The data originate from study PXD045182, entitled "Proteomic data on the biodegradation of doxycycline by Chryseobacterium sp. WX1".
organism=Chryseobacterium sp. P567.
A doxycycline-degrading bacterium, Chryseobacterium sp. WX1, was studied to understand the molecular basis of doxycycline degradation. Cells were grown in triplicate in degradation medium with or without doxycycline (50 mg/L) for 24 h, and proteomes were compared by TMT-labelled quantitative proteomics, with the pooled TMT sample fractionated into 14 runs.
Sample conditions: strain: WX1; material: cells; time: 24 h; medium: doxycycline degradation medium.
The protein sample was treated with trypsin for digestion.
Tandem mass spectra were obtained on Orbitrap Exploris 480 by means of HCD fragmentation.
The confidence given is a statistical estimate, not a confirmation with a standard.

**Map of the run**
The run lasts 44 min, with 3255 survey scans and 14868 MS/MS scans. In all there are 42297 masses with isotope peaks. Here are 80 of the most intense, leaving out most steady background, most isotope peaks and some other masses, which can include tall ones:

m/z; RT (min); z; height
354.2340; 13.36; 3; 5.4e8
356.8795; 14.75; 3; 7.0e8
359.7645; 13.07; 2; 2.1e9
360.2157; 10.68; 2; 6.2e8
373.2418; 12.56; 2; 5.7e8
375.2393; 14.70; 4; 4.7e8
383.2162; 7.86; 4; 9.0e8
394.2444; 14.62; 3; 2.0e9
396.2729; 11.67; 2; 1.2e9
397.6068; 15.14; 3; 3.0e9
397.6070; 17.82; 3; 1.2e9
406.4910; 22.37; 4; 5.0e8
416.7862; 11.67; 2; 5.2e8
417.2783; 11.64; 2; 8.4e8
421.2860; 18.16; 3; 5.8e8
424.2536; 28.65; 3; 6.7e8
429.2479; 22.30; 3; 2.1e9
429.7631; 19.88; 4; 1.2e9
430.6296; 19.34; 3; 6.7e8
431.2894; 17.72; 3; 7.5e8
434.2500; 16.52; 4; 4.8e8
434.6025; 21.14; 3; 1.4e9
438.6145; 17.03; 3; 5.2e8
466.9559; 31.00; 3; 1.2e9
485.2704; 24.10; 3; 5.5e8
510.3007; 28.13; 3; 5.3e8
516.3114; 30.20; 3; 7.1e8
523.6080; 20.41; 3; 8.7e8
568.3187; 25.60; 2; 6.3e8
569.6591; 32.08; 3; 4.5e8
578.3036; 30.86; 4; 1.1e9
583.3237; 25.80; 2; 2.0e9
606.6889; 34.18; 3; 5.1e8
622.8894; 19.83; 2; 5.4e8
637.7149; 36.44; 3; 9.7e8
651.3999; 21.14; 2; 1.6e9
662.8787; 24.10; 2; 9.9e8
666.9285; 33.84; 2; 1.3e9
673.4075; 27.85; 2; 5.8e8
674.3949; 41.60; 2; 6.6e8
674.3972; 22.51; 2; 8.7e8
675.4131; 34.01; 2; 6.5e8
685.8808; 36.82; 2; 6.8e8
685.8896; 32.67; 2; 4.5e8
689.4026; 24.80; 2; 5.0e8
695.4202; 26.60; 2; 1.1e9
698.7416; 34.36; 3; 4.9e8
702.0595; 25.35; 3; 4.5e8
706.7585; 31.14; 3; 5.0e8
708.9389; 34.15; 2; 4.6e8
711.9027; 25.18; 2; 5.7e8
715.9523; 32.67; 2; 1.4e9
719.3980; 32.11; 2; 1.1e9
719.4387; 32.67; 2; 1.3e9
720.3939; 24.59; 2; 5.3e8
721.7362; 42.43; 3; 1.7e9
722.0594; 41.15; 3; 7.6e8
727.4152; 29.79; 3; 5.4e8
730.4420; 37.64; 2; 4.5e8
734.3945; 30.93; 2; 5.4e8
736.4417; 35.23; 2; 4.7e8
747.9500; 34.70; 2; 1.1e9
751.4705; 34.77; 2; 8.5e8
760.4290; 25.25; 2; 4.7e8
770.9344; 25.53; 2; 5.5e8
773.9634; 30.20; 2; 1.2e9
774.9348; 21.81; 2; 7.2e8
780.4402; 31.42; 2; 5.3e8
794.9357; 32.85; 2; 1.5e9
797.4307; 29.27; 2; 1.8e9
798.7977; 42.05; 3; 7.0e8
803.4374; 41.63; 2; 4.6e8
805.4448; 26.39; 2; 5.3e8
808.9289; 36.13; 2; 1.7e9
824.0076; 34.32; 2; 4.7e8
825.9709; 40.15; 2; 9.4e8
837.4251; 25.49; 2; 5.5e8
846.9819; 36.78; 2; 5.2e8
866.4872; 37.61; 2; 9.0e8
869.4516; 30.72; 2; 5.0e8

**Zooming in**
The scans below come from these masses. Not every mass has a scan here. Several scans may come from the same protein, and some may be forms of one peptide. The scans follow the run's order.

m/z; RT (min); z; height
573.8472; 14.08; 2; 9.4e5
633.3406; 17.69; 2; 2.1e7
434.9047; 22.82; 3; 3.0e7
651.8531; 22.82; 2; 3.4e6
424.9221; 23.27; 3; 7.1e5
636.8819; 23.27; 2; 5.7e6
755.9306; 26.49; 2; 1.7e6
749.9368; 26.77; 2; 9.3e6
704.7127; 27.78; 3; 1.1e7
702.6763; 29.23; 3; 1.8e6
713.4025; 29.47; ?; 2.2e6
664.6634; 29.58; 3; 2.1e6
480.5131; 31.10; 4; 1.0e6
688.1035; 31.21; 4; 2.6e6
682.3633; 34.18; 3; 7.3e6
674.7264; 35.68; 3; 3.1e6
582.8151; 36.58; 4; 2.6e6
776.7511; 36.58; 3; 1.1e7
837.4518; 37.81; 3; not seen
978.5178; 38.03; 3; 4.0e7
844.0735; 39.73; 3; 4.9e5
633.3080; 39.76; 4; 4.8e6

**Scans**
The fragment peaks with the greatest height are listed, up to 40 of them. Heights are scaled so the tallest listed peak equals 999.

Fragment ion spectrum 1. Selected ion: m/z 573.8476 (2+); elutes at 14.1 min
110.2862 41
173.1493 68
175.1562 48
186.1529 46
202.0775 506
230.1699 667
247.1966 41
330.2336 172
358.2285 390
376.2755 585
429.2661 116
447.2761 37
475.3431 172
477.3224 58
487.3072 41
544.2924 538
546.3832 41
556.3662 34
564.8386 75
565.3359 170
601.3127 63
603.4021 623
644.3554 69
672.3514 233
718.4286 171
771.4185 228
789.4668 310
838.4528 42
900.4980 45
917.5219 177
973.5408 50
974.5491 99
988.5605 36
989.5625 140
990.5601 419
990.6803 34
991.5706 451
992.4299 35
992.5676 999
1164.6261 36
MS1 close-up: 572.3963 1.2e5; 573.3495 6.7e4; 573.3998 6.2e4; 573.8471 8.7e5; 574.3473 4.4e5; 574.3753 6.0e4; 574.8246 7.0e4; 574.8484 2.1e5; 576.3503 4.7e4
Annotation: [(230.1699, "cleaved tag"), (330.2336, "a1"), (358.2285, "b1"), (376.2755, "y1"), (429.2661, "b2"), (475.3431, "y2"), (544.2924, "b3"), (546.3832, "y3"), (564.8386, "precursor-H2O 2+"), (565.3359, "precursor-NH3 2+"), (601.3127, "b4"), (603.4021, "y4"), (644.3554, "a5"), (672.3514, "b5"), (718.4286, "y5"), (771.4185, "b6"), (789.4668, "y6")]
Possible identities:
* [TMT6plex]-QADGAVK[TMT6plex], 0.99
From: Chaperone protein HtpG (htpG, A0A411DU22, Chryseobacterium indologenes)

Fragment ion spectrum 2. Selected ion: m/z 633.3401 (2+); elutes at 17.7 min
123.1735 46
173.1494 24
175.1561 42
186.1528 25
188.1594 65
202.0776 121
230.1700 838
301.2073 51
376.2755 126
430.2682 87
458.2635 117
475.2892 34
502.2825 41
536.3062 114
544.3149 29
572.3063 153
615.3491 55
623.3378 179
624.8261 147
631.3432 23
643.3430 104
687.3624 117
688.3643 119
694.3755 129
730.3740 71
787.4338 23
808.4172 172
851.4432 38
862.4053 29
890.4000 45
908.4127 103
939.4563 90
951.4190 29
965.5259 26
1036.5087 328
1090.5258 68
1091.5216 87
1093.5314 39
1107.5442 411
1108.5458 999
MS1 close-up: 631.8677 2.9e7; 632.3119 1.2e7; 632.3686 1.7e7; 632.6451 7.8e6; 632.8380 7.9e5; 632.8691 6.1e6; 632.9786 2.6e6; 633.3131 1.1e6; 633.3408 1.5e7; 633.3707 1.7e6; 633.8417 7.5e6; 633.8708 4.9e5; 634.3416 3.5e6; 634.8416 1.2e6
Annotation: [(230.1700, "cleaved tag"), (376.2755, "y1"), (430.2682, "a2"), (458.2635, "b2"), (536.3062, "y2"), (544.3149, "a3"), (572.3063, "b3"), (615.3491, "a4"), (623.3378, "y3"), (624.8261, "precursor-NH3 2+"), (643.3430, "b4"), (694.3755, "y4"), (730.3740, "b5"), (808.4172, "y5"), (862.4053, "a6"), (890.4000, "b6"), (939.4563, "y6")]
Possible identities:
* [TMT6plex]-PMNASC[Carbamidomethyl]K[TMT6plex], 0.99
From: 2Fe-2S iron-sulfur cluster binding domain-containing protein (EU348_14180, A0A411DPI6, Chryseobacterium indologenes)

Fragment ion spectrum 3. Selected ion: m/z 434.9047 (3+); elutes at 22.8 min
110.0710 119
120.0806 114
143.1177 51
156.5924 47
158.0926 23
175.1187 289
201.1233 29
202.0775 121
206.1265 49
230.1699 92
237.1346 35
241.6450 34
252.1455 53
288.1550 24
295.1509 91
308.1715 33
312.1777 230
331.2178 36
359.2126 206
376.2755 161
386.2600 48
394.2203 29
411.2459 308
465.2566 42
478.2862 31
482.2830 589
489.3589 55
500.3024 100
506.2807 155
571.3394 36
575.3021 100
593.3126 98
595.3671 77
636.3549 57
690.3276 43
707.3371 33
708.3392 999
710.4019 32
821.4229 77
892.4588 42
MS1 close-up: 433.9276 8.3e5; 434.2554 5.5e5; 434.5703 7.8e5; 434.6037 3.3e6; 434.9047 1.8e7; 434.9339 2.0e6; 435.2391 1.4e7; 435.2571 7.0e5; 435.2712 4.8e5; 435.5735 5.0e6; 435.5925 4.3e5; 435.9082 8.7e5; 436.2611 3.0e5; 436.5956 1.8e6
Annotation: [(110.0710, "Imm-H"), (120.0806, "Imm-F"), (156.5924, "y2 2+"), (158.0926, "y1-NH3"), (175.1187, "y1"), (206.1265, "y3 2+"), (230.1699, "cleaved tag"), (237.1346, "int(VH)"), (241.6450, "y4 2+"), (295.1509, "y2-NH3"), (308.1715, "int(AVH)"), (312.1777, "y2"), (331.2178, "a1"), (359.2126, "b1"), (394.2203, "y3-NH3"), (411.2459, "y3"), (465.2566, "y4-NH3"), (478.2862, "a2"), (482.2830, "y4"), (506.2807, "b2"), (575.3021, "b3-H2O"), (593.3126, "b3"), (595.3671, "y5"), (690.3276, "b4-H2O"), (708.3392, "b4"), (821.4229, "b5"), (892.4588, "b6")]
Possible identities:
* [TMT6plex]-EFSDIAVHR, 0.99
From: Putative pre-16S rRNA nuclease (ruvX, A0A4U8VPF6, Chryseobacterium indologenes)

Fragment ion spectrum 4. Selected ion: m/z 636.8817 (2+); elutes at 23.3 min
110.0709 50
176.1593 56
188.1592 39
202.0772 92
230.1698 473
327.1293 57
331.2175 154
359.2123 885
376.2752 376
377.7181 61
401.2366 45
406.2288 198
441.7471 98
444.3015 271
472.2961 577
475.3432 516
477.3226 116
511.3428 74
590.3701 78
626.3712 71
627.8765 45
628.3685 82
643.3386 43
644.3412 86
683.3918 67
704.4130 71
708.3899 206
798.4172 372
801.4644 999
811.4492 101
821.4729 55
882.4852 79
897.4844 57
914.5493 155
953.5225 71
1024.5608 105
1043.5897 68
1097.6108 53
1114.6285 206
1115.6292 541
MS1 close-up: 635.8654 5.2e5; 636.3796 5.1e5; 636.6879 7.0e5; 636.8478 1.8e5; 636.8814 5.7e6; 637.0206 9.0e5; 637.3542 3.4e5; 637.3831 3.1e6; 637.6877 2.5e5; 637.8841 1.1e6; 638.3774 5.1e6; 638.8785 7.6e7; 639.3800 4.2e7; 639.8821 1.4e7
Annotation: [(230.1698, "cleaved tag"), (327.1293, "int(PND)"), (331.2175, "a1"), (359.2123, "b1"), (376.2752, "y1"), (401.2366, "y5 2+"), (444.3015, "a2"), (472.2961, "b2"), (475.3432, "y2"), (590.3701, "y3"), (627.8765, "precursor-H2O 2+"), (628.3685, "precursor-NH3 2+"), (683.3918, "b4"), (704.4130, "y4"), (798.4172, "b5"), (801.4644, "y5"), (897.4844, "b6"), (914.5493, "y6")]
Possible identities:
* [TMT6plex]-EIPNDVK[TMT6plex], 0.99
From: 1,2-phenylacetyl-CoA epoxidase subunit B (EU348_20030, A0A411DSN4, Chryseobacterium indologenes)

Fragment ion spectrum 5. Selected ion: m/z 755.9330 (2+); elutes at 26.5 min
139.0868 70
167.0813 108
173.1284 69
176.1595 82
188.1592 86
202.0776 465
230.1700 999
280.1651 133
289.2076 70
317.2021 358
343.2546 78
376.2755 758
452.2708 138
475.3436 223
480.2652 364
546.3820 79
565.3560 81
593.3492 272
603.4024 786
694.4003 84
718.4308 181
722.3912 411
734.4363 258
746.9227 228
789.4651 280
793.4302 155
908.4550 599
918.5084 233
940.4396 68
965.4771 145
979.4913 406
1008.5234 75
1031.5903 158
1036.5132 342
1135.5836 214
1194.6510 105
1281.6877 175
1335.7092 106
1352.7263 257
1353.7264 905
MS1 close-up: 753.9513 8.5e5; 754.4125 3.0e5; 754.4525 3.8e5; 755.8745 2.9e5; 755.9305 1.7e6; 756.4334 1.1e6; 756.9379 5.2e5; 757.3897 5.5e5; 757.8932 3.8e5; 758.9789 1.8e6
Relative to scan 1, the neutral mass is about 364.17 Da heavier. Recurring here: that scan's y1, y2, y3, y4, y5 and y6. Shifted by that mass: scan 1's b1 to 722.3912 (b4 here), b2 to 793.4302 (b5 here), b3 to 908.4550 (b6 here), b4 to 965.4771 (b7 here), b5 to 1036.5132 (b8 here).
Annotation: [(230.1700, "cleaved tag"), (289.2076, "a1"), (317.2021, "b1"), (376.2755, "y1"), (452.2708, "a2"), (475.3436, "y2"), (480.2652, "b2"), (546.3820, "y3"), (565.3560, "a3"), (593.3492, "b3"), (603.4024, "y4"), (694.4003, "a4"), (718.4308, "y5"), (722.3912, "b4"), (746.9227, "precursor-H2O 2+"), (789.4651, "y6"), (793.4302, "b5"), (908.4550, "b6"), (918.5084, "y7"), (965.4771, "b7"), (1008.5234, "a8"), (1031.5903, "y8"), (1036.5132, "b8"), (1135.5836, "b9"), (1194.6510, "y9")]
Possible identities:
* [TMT6plex]-SYLQ[Deamidated]ADGAVK[TMT6plex], 0.99
From: Chaperone protein HtpG (htpG, A0A411DU22, Chryseobacterium indologenes)

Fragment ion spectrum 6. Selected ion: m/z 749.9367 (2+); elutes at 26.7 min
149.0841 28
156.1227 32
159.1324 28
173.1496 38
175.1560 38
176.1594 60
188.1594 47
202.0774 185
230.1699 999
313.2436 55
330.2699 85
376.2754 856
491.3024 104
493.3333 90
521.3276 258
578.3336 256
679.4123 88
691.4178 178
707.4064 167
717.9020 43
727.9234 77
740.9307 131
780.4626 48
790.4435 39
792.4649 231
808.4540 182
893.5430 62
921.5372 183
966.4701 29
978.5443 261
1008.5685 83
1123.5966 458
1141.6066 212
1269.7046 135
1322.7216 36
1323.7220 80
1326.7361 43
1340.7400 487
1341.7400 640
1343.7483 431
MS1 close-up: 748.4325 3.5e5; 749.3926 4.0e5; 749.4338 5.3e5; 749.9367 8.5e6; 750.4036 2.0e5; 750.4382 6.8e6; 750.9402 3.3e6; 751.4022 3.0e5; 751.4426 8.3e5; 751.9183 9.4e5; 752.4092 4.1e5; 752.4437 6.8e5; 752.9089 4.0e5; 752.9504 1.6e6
Annotation: [(230.1699, "cleaved tag"), (330.2699, "a1"), (376.2754, "y1"), (491.3024, "y2"), (493.3333, "a2"), (521.3276, "b2"), (578.3336, "y3"), (679.4123, "a3"), (691.4178, "y4"), (707.4064, "b3"), (740.9307, "precursor-H2O 2+"), (780.4626, "a4"), (790.4435, "b4-H2O"), (792.4649, "y5"), (808.4540, "b4"), (893.5430, "a5"), (921.5372, "b5"), (978.5443, "y6"), (1008.5685, "b6"), (1123.5966, "b7"), (1141.6066, "y7")]
Possible identities:
* K[TMT6plex]YWTLSDK[TMT6plex], 0.60
* [TMT6plex]-KYWTLSDK[TMT6plex], 0.35
From: Porin family protein (EU348_02495, A0A411DI92, Chryseobacterium indologenes)

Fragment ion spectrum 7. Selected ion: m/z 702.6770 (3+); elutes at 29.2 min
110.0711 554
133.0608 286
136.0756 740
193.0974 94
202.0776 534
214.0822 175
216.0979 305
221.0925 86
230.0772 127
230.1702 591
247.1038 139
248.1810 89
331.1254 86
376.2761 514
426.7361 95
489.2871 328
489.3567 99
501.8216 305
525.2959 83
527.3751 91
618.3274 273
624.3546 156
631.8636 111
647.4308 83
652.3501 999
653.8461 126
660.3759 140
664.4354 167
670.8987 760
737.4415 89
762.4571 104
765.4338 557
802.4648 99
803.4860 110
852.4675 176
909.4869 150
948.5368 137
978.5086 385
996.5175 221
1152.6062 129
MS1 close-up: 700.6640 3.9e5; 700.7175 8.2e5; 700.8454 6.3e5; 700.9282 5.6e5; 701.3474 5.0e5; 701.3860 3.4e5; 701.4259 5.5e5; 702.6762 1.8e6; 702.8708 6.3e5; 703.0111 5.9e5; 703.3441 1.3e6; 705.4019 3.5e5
Annotation: [(133.0608, "y1"), (136.0756, "Imm-Y"), (193.0974, "int(GY-CO)"), (216.0979, "int(SQ)"), (221.0925, "int(GY)"), (230.0772, "y2-NH3"), (230.1702, "cleaved tag"), (247.1038, "y2"), (331.1254, "y3-NH3"), (489.2871, "b3"), (624.3546, "a4"), (652.3501, "b4"), (737.4415, "a5"), (765.4338, "b5"), (852.4675, "b6"), (909.4869, "b7"), (978.5086, "b8-H2O"), (996.5175, "b8"), (1152.6062, "b10")]
Possible identities:
* [TMT6plex]-GTTYLSGSVGYSQVETNN, 0.99
From: Porin family protein (EU348_02495, A0A411DI92, Chryseobacterium indologenes)

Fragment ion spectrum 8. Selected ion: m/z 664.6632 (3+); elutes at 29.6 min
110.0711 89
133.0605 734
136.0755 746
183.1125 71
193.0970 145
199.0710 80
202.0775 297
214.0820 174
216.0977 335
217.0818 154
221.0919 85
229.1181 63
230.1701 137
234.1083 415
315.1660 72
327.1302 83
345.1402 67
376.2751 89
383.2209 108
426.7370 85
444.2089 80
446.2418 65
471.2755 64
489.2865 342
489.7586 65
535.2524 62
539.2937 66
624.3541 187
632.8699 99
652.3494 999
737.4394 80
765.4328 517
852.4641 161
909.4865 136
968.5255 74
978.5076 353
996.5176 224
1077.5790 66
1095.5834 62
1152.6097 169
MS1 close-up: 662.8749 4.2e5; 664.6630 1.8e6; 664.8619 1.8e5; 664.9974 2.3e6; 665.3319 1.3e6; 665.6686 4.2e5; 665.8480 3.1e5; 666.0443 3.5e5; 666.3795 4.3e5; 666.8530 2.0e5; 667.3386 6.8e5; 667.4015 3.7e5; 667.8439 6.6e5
Relative to scan 7, this peptide measures about 114.04 Da lighter. The peaks in common include scan 7's b3, b4, b5, b6, b7, b8, b10 and y1.
Annotation: [(133.0605, "y1"), (136.0755, "Imm-Y"), (193.0970, "int(GY-CO)"), (216.0977, "y2-H2O"), (217.0818, "y2-NH3"), (221.0919, "int(GY)"), (229.1181, "int(VE)"), (230.1701, "cleaved tag"), (234.1083, "y2"), (315.1660, "int(SQV)"), (345.1402, "y3-H2O"), (444.2089, "y4-H2O"), (471.2755, "b3-H2O"), (489.2865, "b3"), (624.3541, "a4"), (652.3494, "b4"), (737.4394, "a5"), (765.4328, "b5"), (852.4641, "b6"), (909.4865, "b7"), (968.5255, "a8"), (978.5076, "b8-H2O"), (996.5176, "b8"), (1077.5790, "b9-H2O"), (1095.5834, "b9"), (1152.6097, "b10")]
Possible identities:
* [TMT6plex]-GTTYLSGSVGYSQVETN, 0.99
From: Porin family protein (EU348_02495, A0A411DI92, Chryseobacterium indologenes)

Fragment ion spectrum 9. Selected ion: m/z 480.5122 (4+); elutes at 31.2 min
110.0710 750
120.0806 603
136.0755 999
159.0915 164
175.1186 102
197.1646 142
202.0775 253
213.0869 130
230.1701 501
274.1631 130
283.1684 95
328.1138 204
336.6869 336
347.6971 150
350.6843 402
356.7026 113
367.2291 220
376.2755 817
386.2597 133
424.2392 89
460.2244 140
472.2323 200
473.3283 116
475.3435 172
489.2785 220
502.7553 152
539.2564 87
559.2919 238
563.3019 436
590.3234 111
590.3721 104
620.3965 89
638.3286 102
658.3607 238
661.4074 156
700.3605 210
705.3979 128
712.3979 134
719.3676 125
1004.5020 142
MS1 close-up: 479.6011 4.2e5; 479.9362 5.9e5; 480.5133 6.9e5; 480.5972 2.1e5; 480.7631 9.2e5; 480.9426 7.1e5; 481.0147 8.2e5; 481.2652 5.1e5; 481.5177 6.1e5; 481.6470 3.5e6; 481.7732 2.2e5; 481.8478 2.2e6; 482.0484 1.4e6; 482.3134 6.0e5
Relative to scan 4, the neutral mass is about 646.27 Da heavier. Shared peaks include that scan's y1, y2 and y3.
Annotation: [(110.0710, "Imm-H"), (120.0806, "Imm-F"), (136.0755, "Imm-Y"), (213.0869, "int(PN[Deamidated])"), (230.1701, "cleaved tag"), (274.1631, "b3-H2O 2+"), (283.1684, "b3 2+"), (328.1138, "int(PN[Deamidated]D)"), (347.6971, "b4-H2O 2+"), (356.7026, "b4 2+"), (367.2291, "b1"), (376.2755, "y1"), (475.3435, "y2"), (502.7553, "b6 2+"), (559.2919, "b7 2+"), (590.3721, "y3"), (705.3979, "y4"), (712.3979, "b4"), (1004.5020, "b6")]
Possible identities:
* [TMT6plex]-HPTFYEIPN[Deamidated]DVK[TMT6plex], 0.99
From: 1,2-phenylacetyl-CoA epoxidase subunit B (EU348_20030, A0A411DSN4, Chryseobacterium indologenes)

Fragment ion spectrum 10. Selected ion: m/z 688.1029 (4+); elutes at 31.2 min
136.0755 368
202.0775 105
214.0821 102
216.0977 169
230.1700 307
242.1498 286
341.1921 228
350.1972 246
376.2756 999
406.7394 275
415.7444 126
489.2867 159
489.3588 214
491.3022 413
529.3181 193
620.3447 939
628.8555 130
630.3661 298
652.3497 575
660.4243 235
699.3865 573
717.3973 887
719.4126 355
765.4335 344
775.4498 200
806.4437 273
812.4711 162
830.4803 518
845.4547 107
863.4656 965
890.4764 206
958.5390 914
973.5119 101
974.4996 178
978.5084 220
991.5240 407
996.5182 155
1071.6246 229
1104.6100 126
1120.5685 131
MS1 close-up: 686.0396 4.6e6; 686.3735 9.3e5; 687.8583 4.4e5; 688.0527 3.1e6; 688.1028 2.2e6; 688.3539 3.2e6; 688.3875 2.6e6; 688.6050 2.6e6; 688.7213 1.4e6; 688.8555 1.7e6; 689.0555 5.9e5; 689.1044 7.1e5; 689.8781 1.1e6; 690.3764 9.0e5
Against scan 7, the neutral mass is about 643.37 Da heavier. Shared peaks include that scan's b3, b4, b5 and b8. Moved by the same mass: scan 7's y2 to 890.4764 (y6 here).
Annotation: [(136.0755, "Imm-Y"), (230.1700, "cleaved tag"), (376.2756, "y1"), (489.2867, "b3"), (489.3588, "y2"), (652.3497, "b4"), (660.4243, "y4"), (765.4335, "b5"), (775.4498, "y5"), (890.4764, "y6"), (973.5119, "y7-H2O"), (974.4996, "y7-NH3"), (978.5084, "b8-H2O"), (991.5240, "y7"), (996.5182, "b8"), (1120.5685, "y8")]
Possible identities:
* [TMT6plex]-GTTYLSGSVGYSQVETN[Deamidated]N[Deamidated]GNLK[TMT6plex], 0.98
From: Porin family protein (EU348_02495, A0A411DI92, Chryseobacterium indologenes)

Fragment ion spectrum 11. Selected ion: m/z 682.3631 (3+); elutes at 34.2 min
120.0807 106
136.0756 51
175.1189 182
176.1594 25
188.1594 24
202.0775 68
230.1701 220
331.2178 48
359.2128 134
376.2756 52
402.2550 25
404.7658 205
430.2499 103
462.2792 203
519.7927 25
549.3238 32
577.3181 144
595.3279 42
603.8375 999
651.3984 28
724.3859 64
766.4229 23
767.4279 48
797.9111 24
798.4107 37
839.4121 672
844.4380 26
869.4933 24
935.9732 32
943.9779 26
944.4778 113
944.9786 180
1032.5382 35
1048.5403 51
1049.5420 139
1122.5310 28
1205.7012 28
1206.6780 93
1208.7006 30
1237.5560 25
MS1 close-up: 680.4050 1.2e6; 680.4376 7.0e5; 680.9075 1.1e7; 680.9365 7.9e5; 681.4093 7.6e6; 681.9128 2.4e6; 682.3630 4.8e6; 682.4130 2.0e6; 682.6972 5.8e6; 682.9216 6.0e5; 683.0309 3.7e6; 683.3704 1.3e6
Annotation: [(120.0807, "Imm-F"), (136.0756, "Imm-Y"), (175.1189, "y1"), (230.1701, "cleaved tag"), (331.2178, "a1"), (359.2128, "b1"), (402.2550, "a2"), (404.7658, "y4 2+"), (430.2499, "b2"), (462.2792, "y5 2+"), (519.7927, "y6 2+"), (549.3238, "a3"), (577.3181, "b3"), (595.3279, "y8-NH3 2+"), (603.8375, "y8 2+"), (724.3859, "b4"), (797.9111, "b10 2+"), (798.4107, "b10 2+ 13C"), (839.4121, "b5"), (869.4933, "int(PADDK[TMT6plex]L)"), (1122.5310, "b8"), (1206.6780, "y8"), (1237.5560, "b9")]
Possible identities:
* [TMT6plex]-EAFFDPADDK[TMT6plex]LYR, 0.99
From: 1,2-phenylacetyl-CoA epoxidase subunit B (EU348_20030, A0A411DSN4, Chryseobacterium indologenes)

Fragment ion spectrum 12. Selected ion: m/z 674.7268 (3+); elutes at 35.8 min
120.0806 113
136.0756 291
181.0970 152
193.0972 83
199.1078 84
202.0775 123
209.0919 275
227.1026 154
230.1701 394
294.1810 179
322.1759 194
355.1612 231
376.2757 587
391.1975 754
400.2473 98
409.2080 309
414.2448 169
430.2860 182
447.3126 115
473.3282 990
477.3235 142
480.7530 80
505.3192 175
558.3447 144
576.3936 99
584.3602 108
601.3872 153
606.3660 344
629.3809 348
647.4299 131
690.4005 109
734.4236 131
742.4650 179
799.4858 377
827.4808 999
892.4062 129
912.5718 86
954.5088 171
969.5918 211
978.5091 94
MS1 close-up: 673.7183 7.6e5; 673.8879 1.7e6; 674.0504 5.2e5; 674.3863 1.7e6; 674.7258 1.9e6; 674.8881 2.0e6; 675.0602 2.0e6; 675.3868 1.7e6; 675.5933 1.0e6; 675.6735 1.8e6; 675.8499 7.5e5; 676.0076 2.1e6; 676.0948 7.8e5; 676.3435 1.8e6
Annotation: [(136.0756, "Imm-Y"), (230.1701, "cleaved tag"), (376.2757, "y1"), (505.3192, "y2"), (558.3447, "b3"), (601.3872, "a4"), (606.3660, "y3"), (629.3809, "b4"), (734.4236, "y4"), (742.4650, "b5"), (799.4858, "b6"), (912.5718, "b7"), (954.5088, "y6"), (969.5918, "b8")]
Possible identities:
* [TMT6plex]-TNLAIGLGVGYQTEK[TMT6plex], 0.99
From: Porin family protein (EU348_02495, A0A411DI92, Chryseobacterium indologenes)

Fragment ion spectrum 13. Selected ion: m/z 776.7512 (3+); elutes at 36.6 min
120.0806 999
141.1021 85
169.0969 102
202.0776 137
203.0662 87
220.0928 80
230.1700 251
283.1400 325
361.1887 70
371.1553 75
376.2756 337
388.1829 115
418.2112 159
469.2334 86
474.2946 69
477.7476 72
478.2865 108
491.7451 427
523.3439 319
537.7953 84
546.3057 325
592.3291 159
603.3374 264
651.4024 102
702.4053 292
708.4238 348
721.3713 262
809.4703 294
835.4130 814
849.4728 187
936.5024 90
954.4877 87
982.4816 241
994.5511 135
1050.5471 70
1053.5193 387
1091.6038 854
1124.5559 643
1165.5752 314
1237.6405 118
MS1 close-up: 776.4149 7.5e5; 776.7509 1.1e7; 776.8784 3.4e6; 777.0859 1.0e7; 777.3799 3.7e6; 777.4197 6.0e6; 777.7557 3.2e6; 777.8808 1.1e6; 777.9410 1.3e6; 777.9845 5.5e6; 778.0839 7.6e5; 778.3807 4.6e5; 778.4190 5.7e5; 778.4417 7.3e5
Annotation: [(120.0806, "Imm-F"), (230.1700, "cleaved tag"), (283.1400, "int(PGQ)"), (376.2756, "y1"), (478.2865, "b2"), (523.3439, "y2"), (537.7953, "y8-NH3 2+"), (546.3057, "y8 2+"), (592.3291, "b3"), (651.4024, "y3"), (708.4238, "y4"), (721.3713, "b4"), (809.4703, "y5"), (835.4130, "b5"), (954.4877, "a6"), (982.4816, "b6"), (994.5511, "y7"), (1053.5193, "b7"), (1091.6038, "y8"), (1124.5559, "b8"), (1237.6405, "b9")]
Possible identities:
* [TMT6plex]-TFNENFAAIPGQTGQFK[TMT6plex], 0.99
From: DUF5074 domain-containing protein (EU348_12560, A0A411DNU2, Chryseobacterium indologenes)

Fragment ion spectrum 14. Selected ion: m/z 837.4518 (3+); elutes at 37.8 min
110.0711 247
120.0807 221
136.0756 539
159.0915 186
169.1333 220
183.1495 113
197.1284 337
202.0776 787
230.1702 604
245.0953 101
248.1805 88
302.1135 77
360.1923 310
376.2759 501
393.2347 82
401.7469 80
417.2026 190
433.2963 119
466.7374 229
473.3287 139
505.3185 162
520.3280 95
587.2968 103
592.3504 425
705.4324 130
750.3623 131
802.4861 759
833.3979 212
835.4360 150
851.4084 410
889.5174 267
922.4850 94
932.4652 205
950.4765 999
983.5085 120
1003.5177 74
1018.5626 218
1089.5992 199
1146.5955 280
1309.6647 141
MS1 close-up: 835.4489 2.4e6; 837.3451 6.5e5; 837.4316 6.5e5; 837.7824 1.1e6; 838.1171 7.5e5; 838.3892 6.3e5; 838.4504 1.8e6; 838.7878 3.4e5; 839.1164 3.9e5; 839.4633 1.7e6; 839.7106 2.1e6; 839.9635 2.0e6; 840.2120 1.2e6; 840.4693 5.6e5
Annotation: [(136.0756, "Imm-Y"), (169.1333, "int(VP-CO)"), (197.1284, "int(VP)"), (230.1702, "cleaved tag"), (360.1923, "int(PVY)"), (376.2759, "y1"), (393.2347, "y5-NH3 2+"), (401.7469, "y5 2+"), (505.3185, "y2"), (587.2968, "b3"), (592.3504, "y3"), (705.4324, "y4"), (750.3623, "b4"), (802.4861, "y5"), (833.3979, "b5-H2O"), (851.4084, "b5"), (889.5174, "y6"), (922.4850, "a6"), (932.4652, "b6-H2O"), (950.4765, "b6"), (1146.5955, "b8"), (1309.6647, "b9")]
Possible identities:
* [TMT6plex]-ENNYTVPVYIAQSPISEK[TMT6plex], 0.90
From: TlpA family protein disulfide reductase (EG352_11505, A0A1Z3W567, Chryseobacterium indologenes)

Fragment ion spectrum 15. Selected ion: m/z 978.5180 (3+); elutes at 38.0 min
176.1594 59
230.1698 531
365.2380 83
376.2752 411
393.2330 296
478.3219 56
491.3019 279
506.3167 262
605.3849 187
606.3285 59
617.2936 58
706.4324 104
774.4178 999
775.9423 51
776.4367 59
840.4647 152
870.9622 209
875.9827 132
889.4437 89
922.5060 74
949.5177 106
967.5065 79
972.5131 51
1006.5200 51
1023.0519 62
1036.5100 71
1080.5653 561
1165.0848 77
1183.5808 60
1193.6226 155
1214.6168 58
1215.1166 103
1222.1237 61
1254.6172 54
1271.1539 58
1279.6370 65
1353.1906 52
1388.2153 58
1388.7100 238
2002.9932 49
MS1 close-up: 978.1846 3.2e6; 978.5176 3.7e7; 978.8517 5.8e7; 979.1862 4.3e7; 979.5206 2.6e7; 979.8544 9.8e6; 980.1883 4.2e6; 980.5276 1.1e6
Annotation: [(230.1698, "cleaved tag"), (365.2380, "a1"), (376.2752, "y1"), (393.2330, "b1"), (478.3219, "a2"), (491.3019, "y2"), (506.3167, "b2"), (605.3849, "b3"), (606.3285, "y3"), (706.4324, "b4"), (774.4178, "y5"), (775.9423, "b10 2+"), (840.4647, "b11 2+"), (870.9622, "y11 2+"), (875.9827, "b12 2+"), (889.4437, "y6"), (922.5060, "b6"), (949.5177, "b13 2+"), (972.5131, "precursor-H2O 3+"), (1006.5200, "y14 2+"), (1023.0519, "b14 2+"), (1036.5100, "y7"), (1080.5653, "b15 2+"), (1165.0848, "y17 2+"), (1183.5808, "y8"), (1193.6226, "b9"), (1214.6168, "y18 2+"), (1215.1166, "y18 2+ 13C"), (1222.1237, "b18 2+"), (1254.6172, "y9"), (1271.1539, "y19 2+"), (1279.6370, "b19 2+")]
Possible identities:
* [TMT6plex]-YIVTSEGVDK[TMT6plex]EAFFDPADDK[TMT6plex], 0.99
From: 1,2-phenylacetyl-CoA epoxidase subunit B (EU348_20030, A0A411DSN4, Chryseobacterium indologenes)

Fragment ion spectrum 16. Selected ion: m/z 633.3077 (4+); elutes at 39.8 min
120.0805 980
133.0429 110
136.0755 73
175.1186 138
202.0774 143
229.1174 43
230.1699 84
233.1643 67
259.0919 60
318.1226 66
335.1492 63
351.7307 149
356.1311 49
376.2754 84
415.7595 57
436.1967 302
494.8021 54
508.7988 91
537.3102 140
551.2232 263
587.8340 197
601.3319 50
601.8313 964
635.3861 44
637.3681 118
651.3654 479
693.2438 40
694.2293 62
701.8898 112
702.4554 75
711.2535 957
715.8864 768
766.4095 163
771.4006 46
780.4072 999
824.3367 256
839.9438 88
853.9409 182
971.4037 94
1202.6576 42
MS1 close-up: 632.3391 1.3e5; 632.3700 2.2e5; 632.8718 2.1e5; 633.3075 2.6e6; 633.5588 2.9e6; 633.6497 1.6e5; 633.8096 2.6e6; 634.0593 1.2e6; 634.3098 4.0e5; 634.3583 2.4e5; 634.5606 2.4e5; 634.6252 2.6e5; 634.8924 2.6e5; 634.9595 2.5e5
Annotation: [(120.0805, "Imm-F"), (133.0429, "Imm-C(cam)"), (175.1186, "y1"), (229.1174, "int(EV)"), (230.1699, "cleaved tag"), (259.0919, "int(EE)"), (318.1226, "y2-NH3"), (335.1492, "y2"), (351.7307, "b2 2+"), (356.1311, "y5 2+"), (415.7595, "b3 2+"), (436.1967, "y3"), (508.7988, "b4 2+"), (537.3102, "b5 2+"), (551.2232, "y4"), (601.8313, "b6 2+"), (651.3654, "b7 2+"), (693.2438, "y5-H2O"), (694.2293, "y5-NH3"), (702.4554, "b2"), (711.2535, "y5"), (715.8864, "b8 2+"), (771.4006, "b9-H2O 2+"), (780.4072, "b9 2+"), (824.3367, "y6"), (853.9409, "b10 2+"), (971.4037, "y7"), (1202.6576, "b6")]
Possible identities:
* [TMT6plex]-K[TMT6plex]DQWGEVEEFIC[Carbamidomethyl]DTC[Carbamidomethyl]R, 0.99
From: 2Fe-2S iron-sulfur cluster binding domain-containing protein (EU348_14180, A0A411DPI6, Chryseobacterium indologenes)

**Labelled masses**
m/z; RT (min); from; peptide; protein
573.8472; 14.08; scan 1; [TMT6plex]-QADGAVK[TMT6plex]; htpG
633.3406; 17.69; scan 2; [TMT6plex]-PMNASC[Carbamidomethyl]K[TMT6plex]; 2Fe-2S iron-sulfur cluster binding domain-containing protein (A0A411DPI6)
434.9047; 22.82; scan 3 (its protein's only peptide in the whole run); [TMT6plex]-EFSDIAVHR; ruvX (rests on one peptide)
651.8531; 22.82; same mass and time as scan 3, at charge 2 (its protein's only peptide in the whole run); [TMT6plex]-EFSDIAVHR; ruvX (rests on one peptide)
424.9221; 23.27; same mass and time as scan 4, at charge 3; [TMT6plex]-EIPNDVK[TMT6plex]; 1,2-phenylacetyl-CoA epoxidase subunit B (A0A411DSN4)
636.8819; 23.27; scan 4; [TMT6plex]-EIPNDVK[TMT6plex]; 1,2-phenylacetyl-CoA epoxidase subunit B (A0A411DSN4)
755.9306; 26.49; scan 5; [TMT6plex]-SYLQ[Deamidated]ADGAVK[TMT6plex]; htpG
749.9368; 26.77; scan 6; K[TMT6plex]YWTLSDK[TMT6plex] (site uncertain); Porin family protein (A0A411DI92)
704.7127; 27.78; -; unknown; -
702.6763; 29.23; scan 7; [TMT6plex]-GTTYLSGSVGYSQVETNN; Porin family protein (A0A411DI92)
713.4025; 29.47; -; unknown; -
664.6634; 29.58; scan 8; [TMT6plex]-GTTYLSGSVGYSQVETN; Porin family protein (A0A411DI92)
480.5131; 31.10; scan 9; [TMT6plex]-HPTFYEIPN[Deamidated]DVK[TMT6plex]; 1,2-phenylacetyl-CoA epoxidase subunit B (A0A411DSN4)
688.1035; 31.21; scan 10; [TMT6plex]-GTTYLSGSVGYSQVETN[Deamidated]N[Deamidated]GNLK[TMT6plex]; Porin family protein (A0A411DI92)
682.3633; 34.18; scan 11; [TMT6plex]-EAFFDPADDK[TMT6plex]LYR; 1,2-phenylacetyl-CoA epoxidase subunit B (A0A411DSN4)
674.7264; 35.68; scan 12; [TMT6plex]-TNLAIGLGVGYQTEK[TMT6plex]; Porin family protein (A0A411DI92)
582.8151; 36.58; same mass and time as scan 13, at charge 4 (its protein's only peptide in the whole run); [TMT6plex]-TFNENFAAIPGQTGQFK[TMT6plex]; DUF5074 domain-containing protein (A0A411DNU2) (rests on one peptide)
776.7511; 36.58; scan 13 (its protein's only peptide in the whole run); [TMT6plex]-TFNENFAAIPGQTGQFK[TMT6plex]; DUF5074 domain-containing protein (A0A411DNU2) (rests on one peptide)
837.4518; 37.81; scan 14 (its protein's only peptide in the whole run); [TMT6plex]-ENNYTVPVYIAQSPISEK[TMT6plex]; TlpA family protein disulfide reductase (A0A1Z3W567) (rests on one peptide)
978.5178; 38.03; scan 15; [TMT6plex]-YIVTSEGVDK[TMT6plex]EAFFDPADDK[TMT6plex]; 1,2-phenylacetyl-CoA epoxidase subunit B (A0A411DSN4)
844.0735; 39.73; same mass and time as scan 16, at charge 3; [TMT6plex]-K[TMT6plex]DQWGEVEEFIC[Carbamidomethyl]DTC[Carbamidomethyl]R; 2Fe-2S iron-sulfur cluster binding domain-containing protein (A0A411DPI6)
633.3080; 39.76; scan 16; [TMT6plex]-K[TMT6plex]DQWGEVEEFIC[Carbamidomethyl]DTC[Carbamidomethyl]R; 2Fe-2S iron-sulfur cluster binding domain-containing protein (A0A411DPI6)

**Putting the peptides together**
- Scans 1 and 5: 2 peptides of Chaperone protein HtpG (htpG, A0A411DU22, Chryseobacterium indologenes). These scans cover residues 340-349 of its 630 residues.
- Scans 2 and 16: 2 peptides of 2Fe-2S iron-sulfur cluster binding domain-containing protein (EU348_14180, A0A411DPI6, Chryseobacterium indologenes). These scans cover residues 235-241 and 265-280 of its 332 residues.
- Scans 4, 9, 11 and 15: 4 peptides of 1,2-phenylacetyl-CoA epoxidase subunit B (EU348_20030, A0A411DSN4, Chryseobacterium indologenes). These scans cover residues 57-91 of its 93 residues.
- Scans 6, 7, 8, 10 and 12: 5 peptides of Porin family protein (EU348_02495, A0A411DI92, Chryseobacterium indologenes). These scans cover residues 23-44, 60-74 and 107-114 of its 218 residues.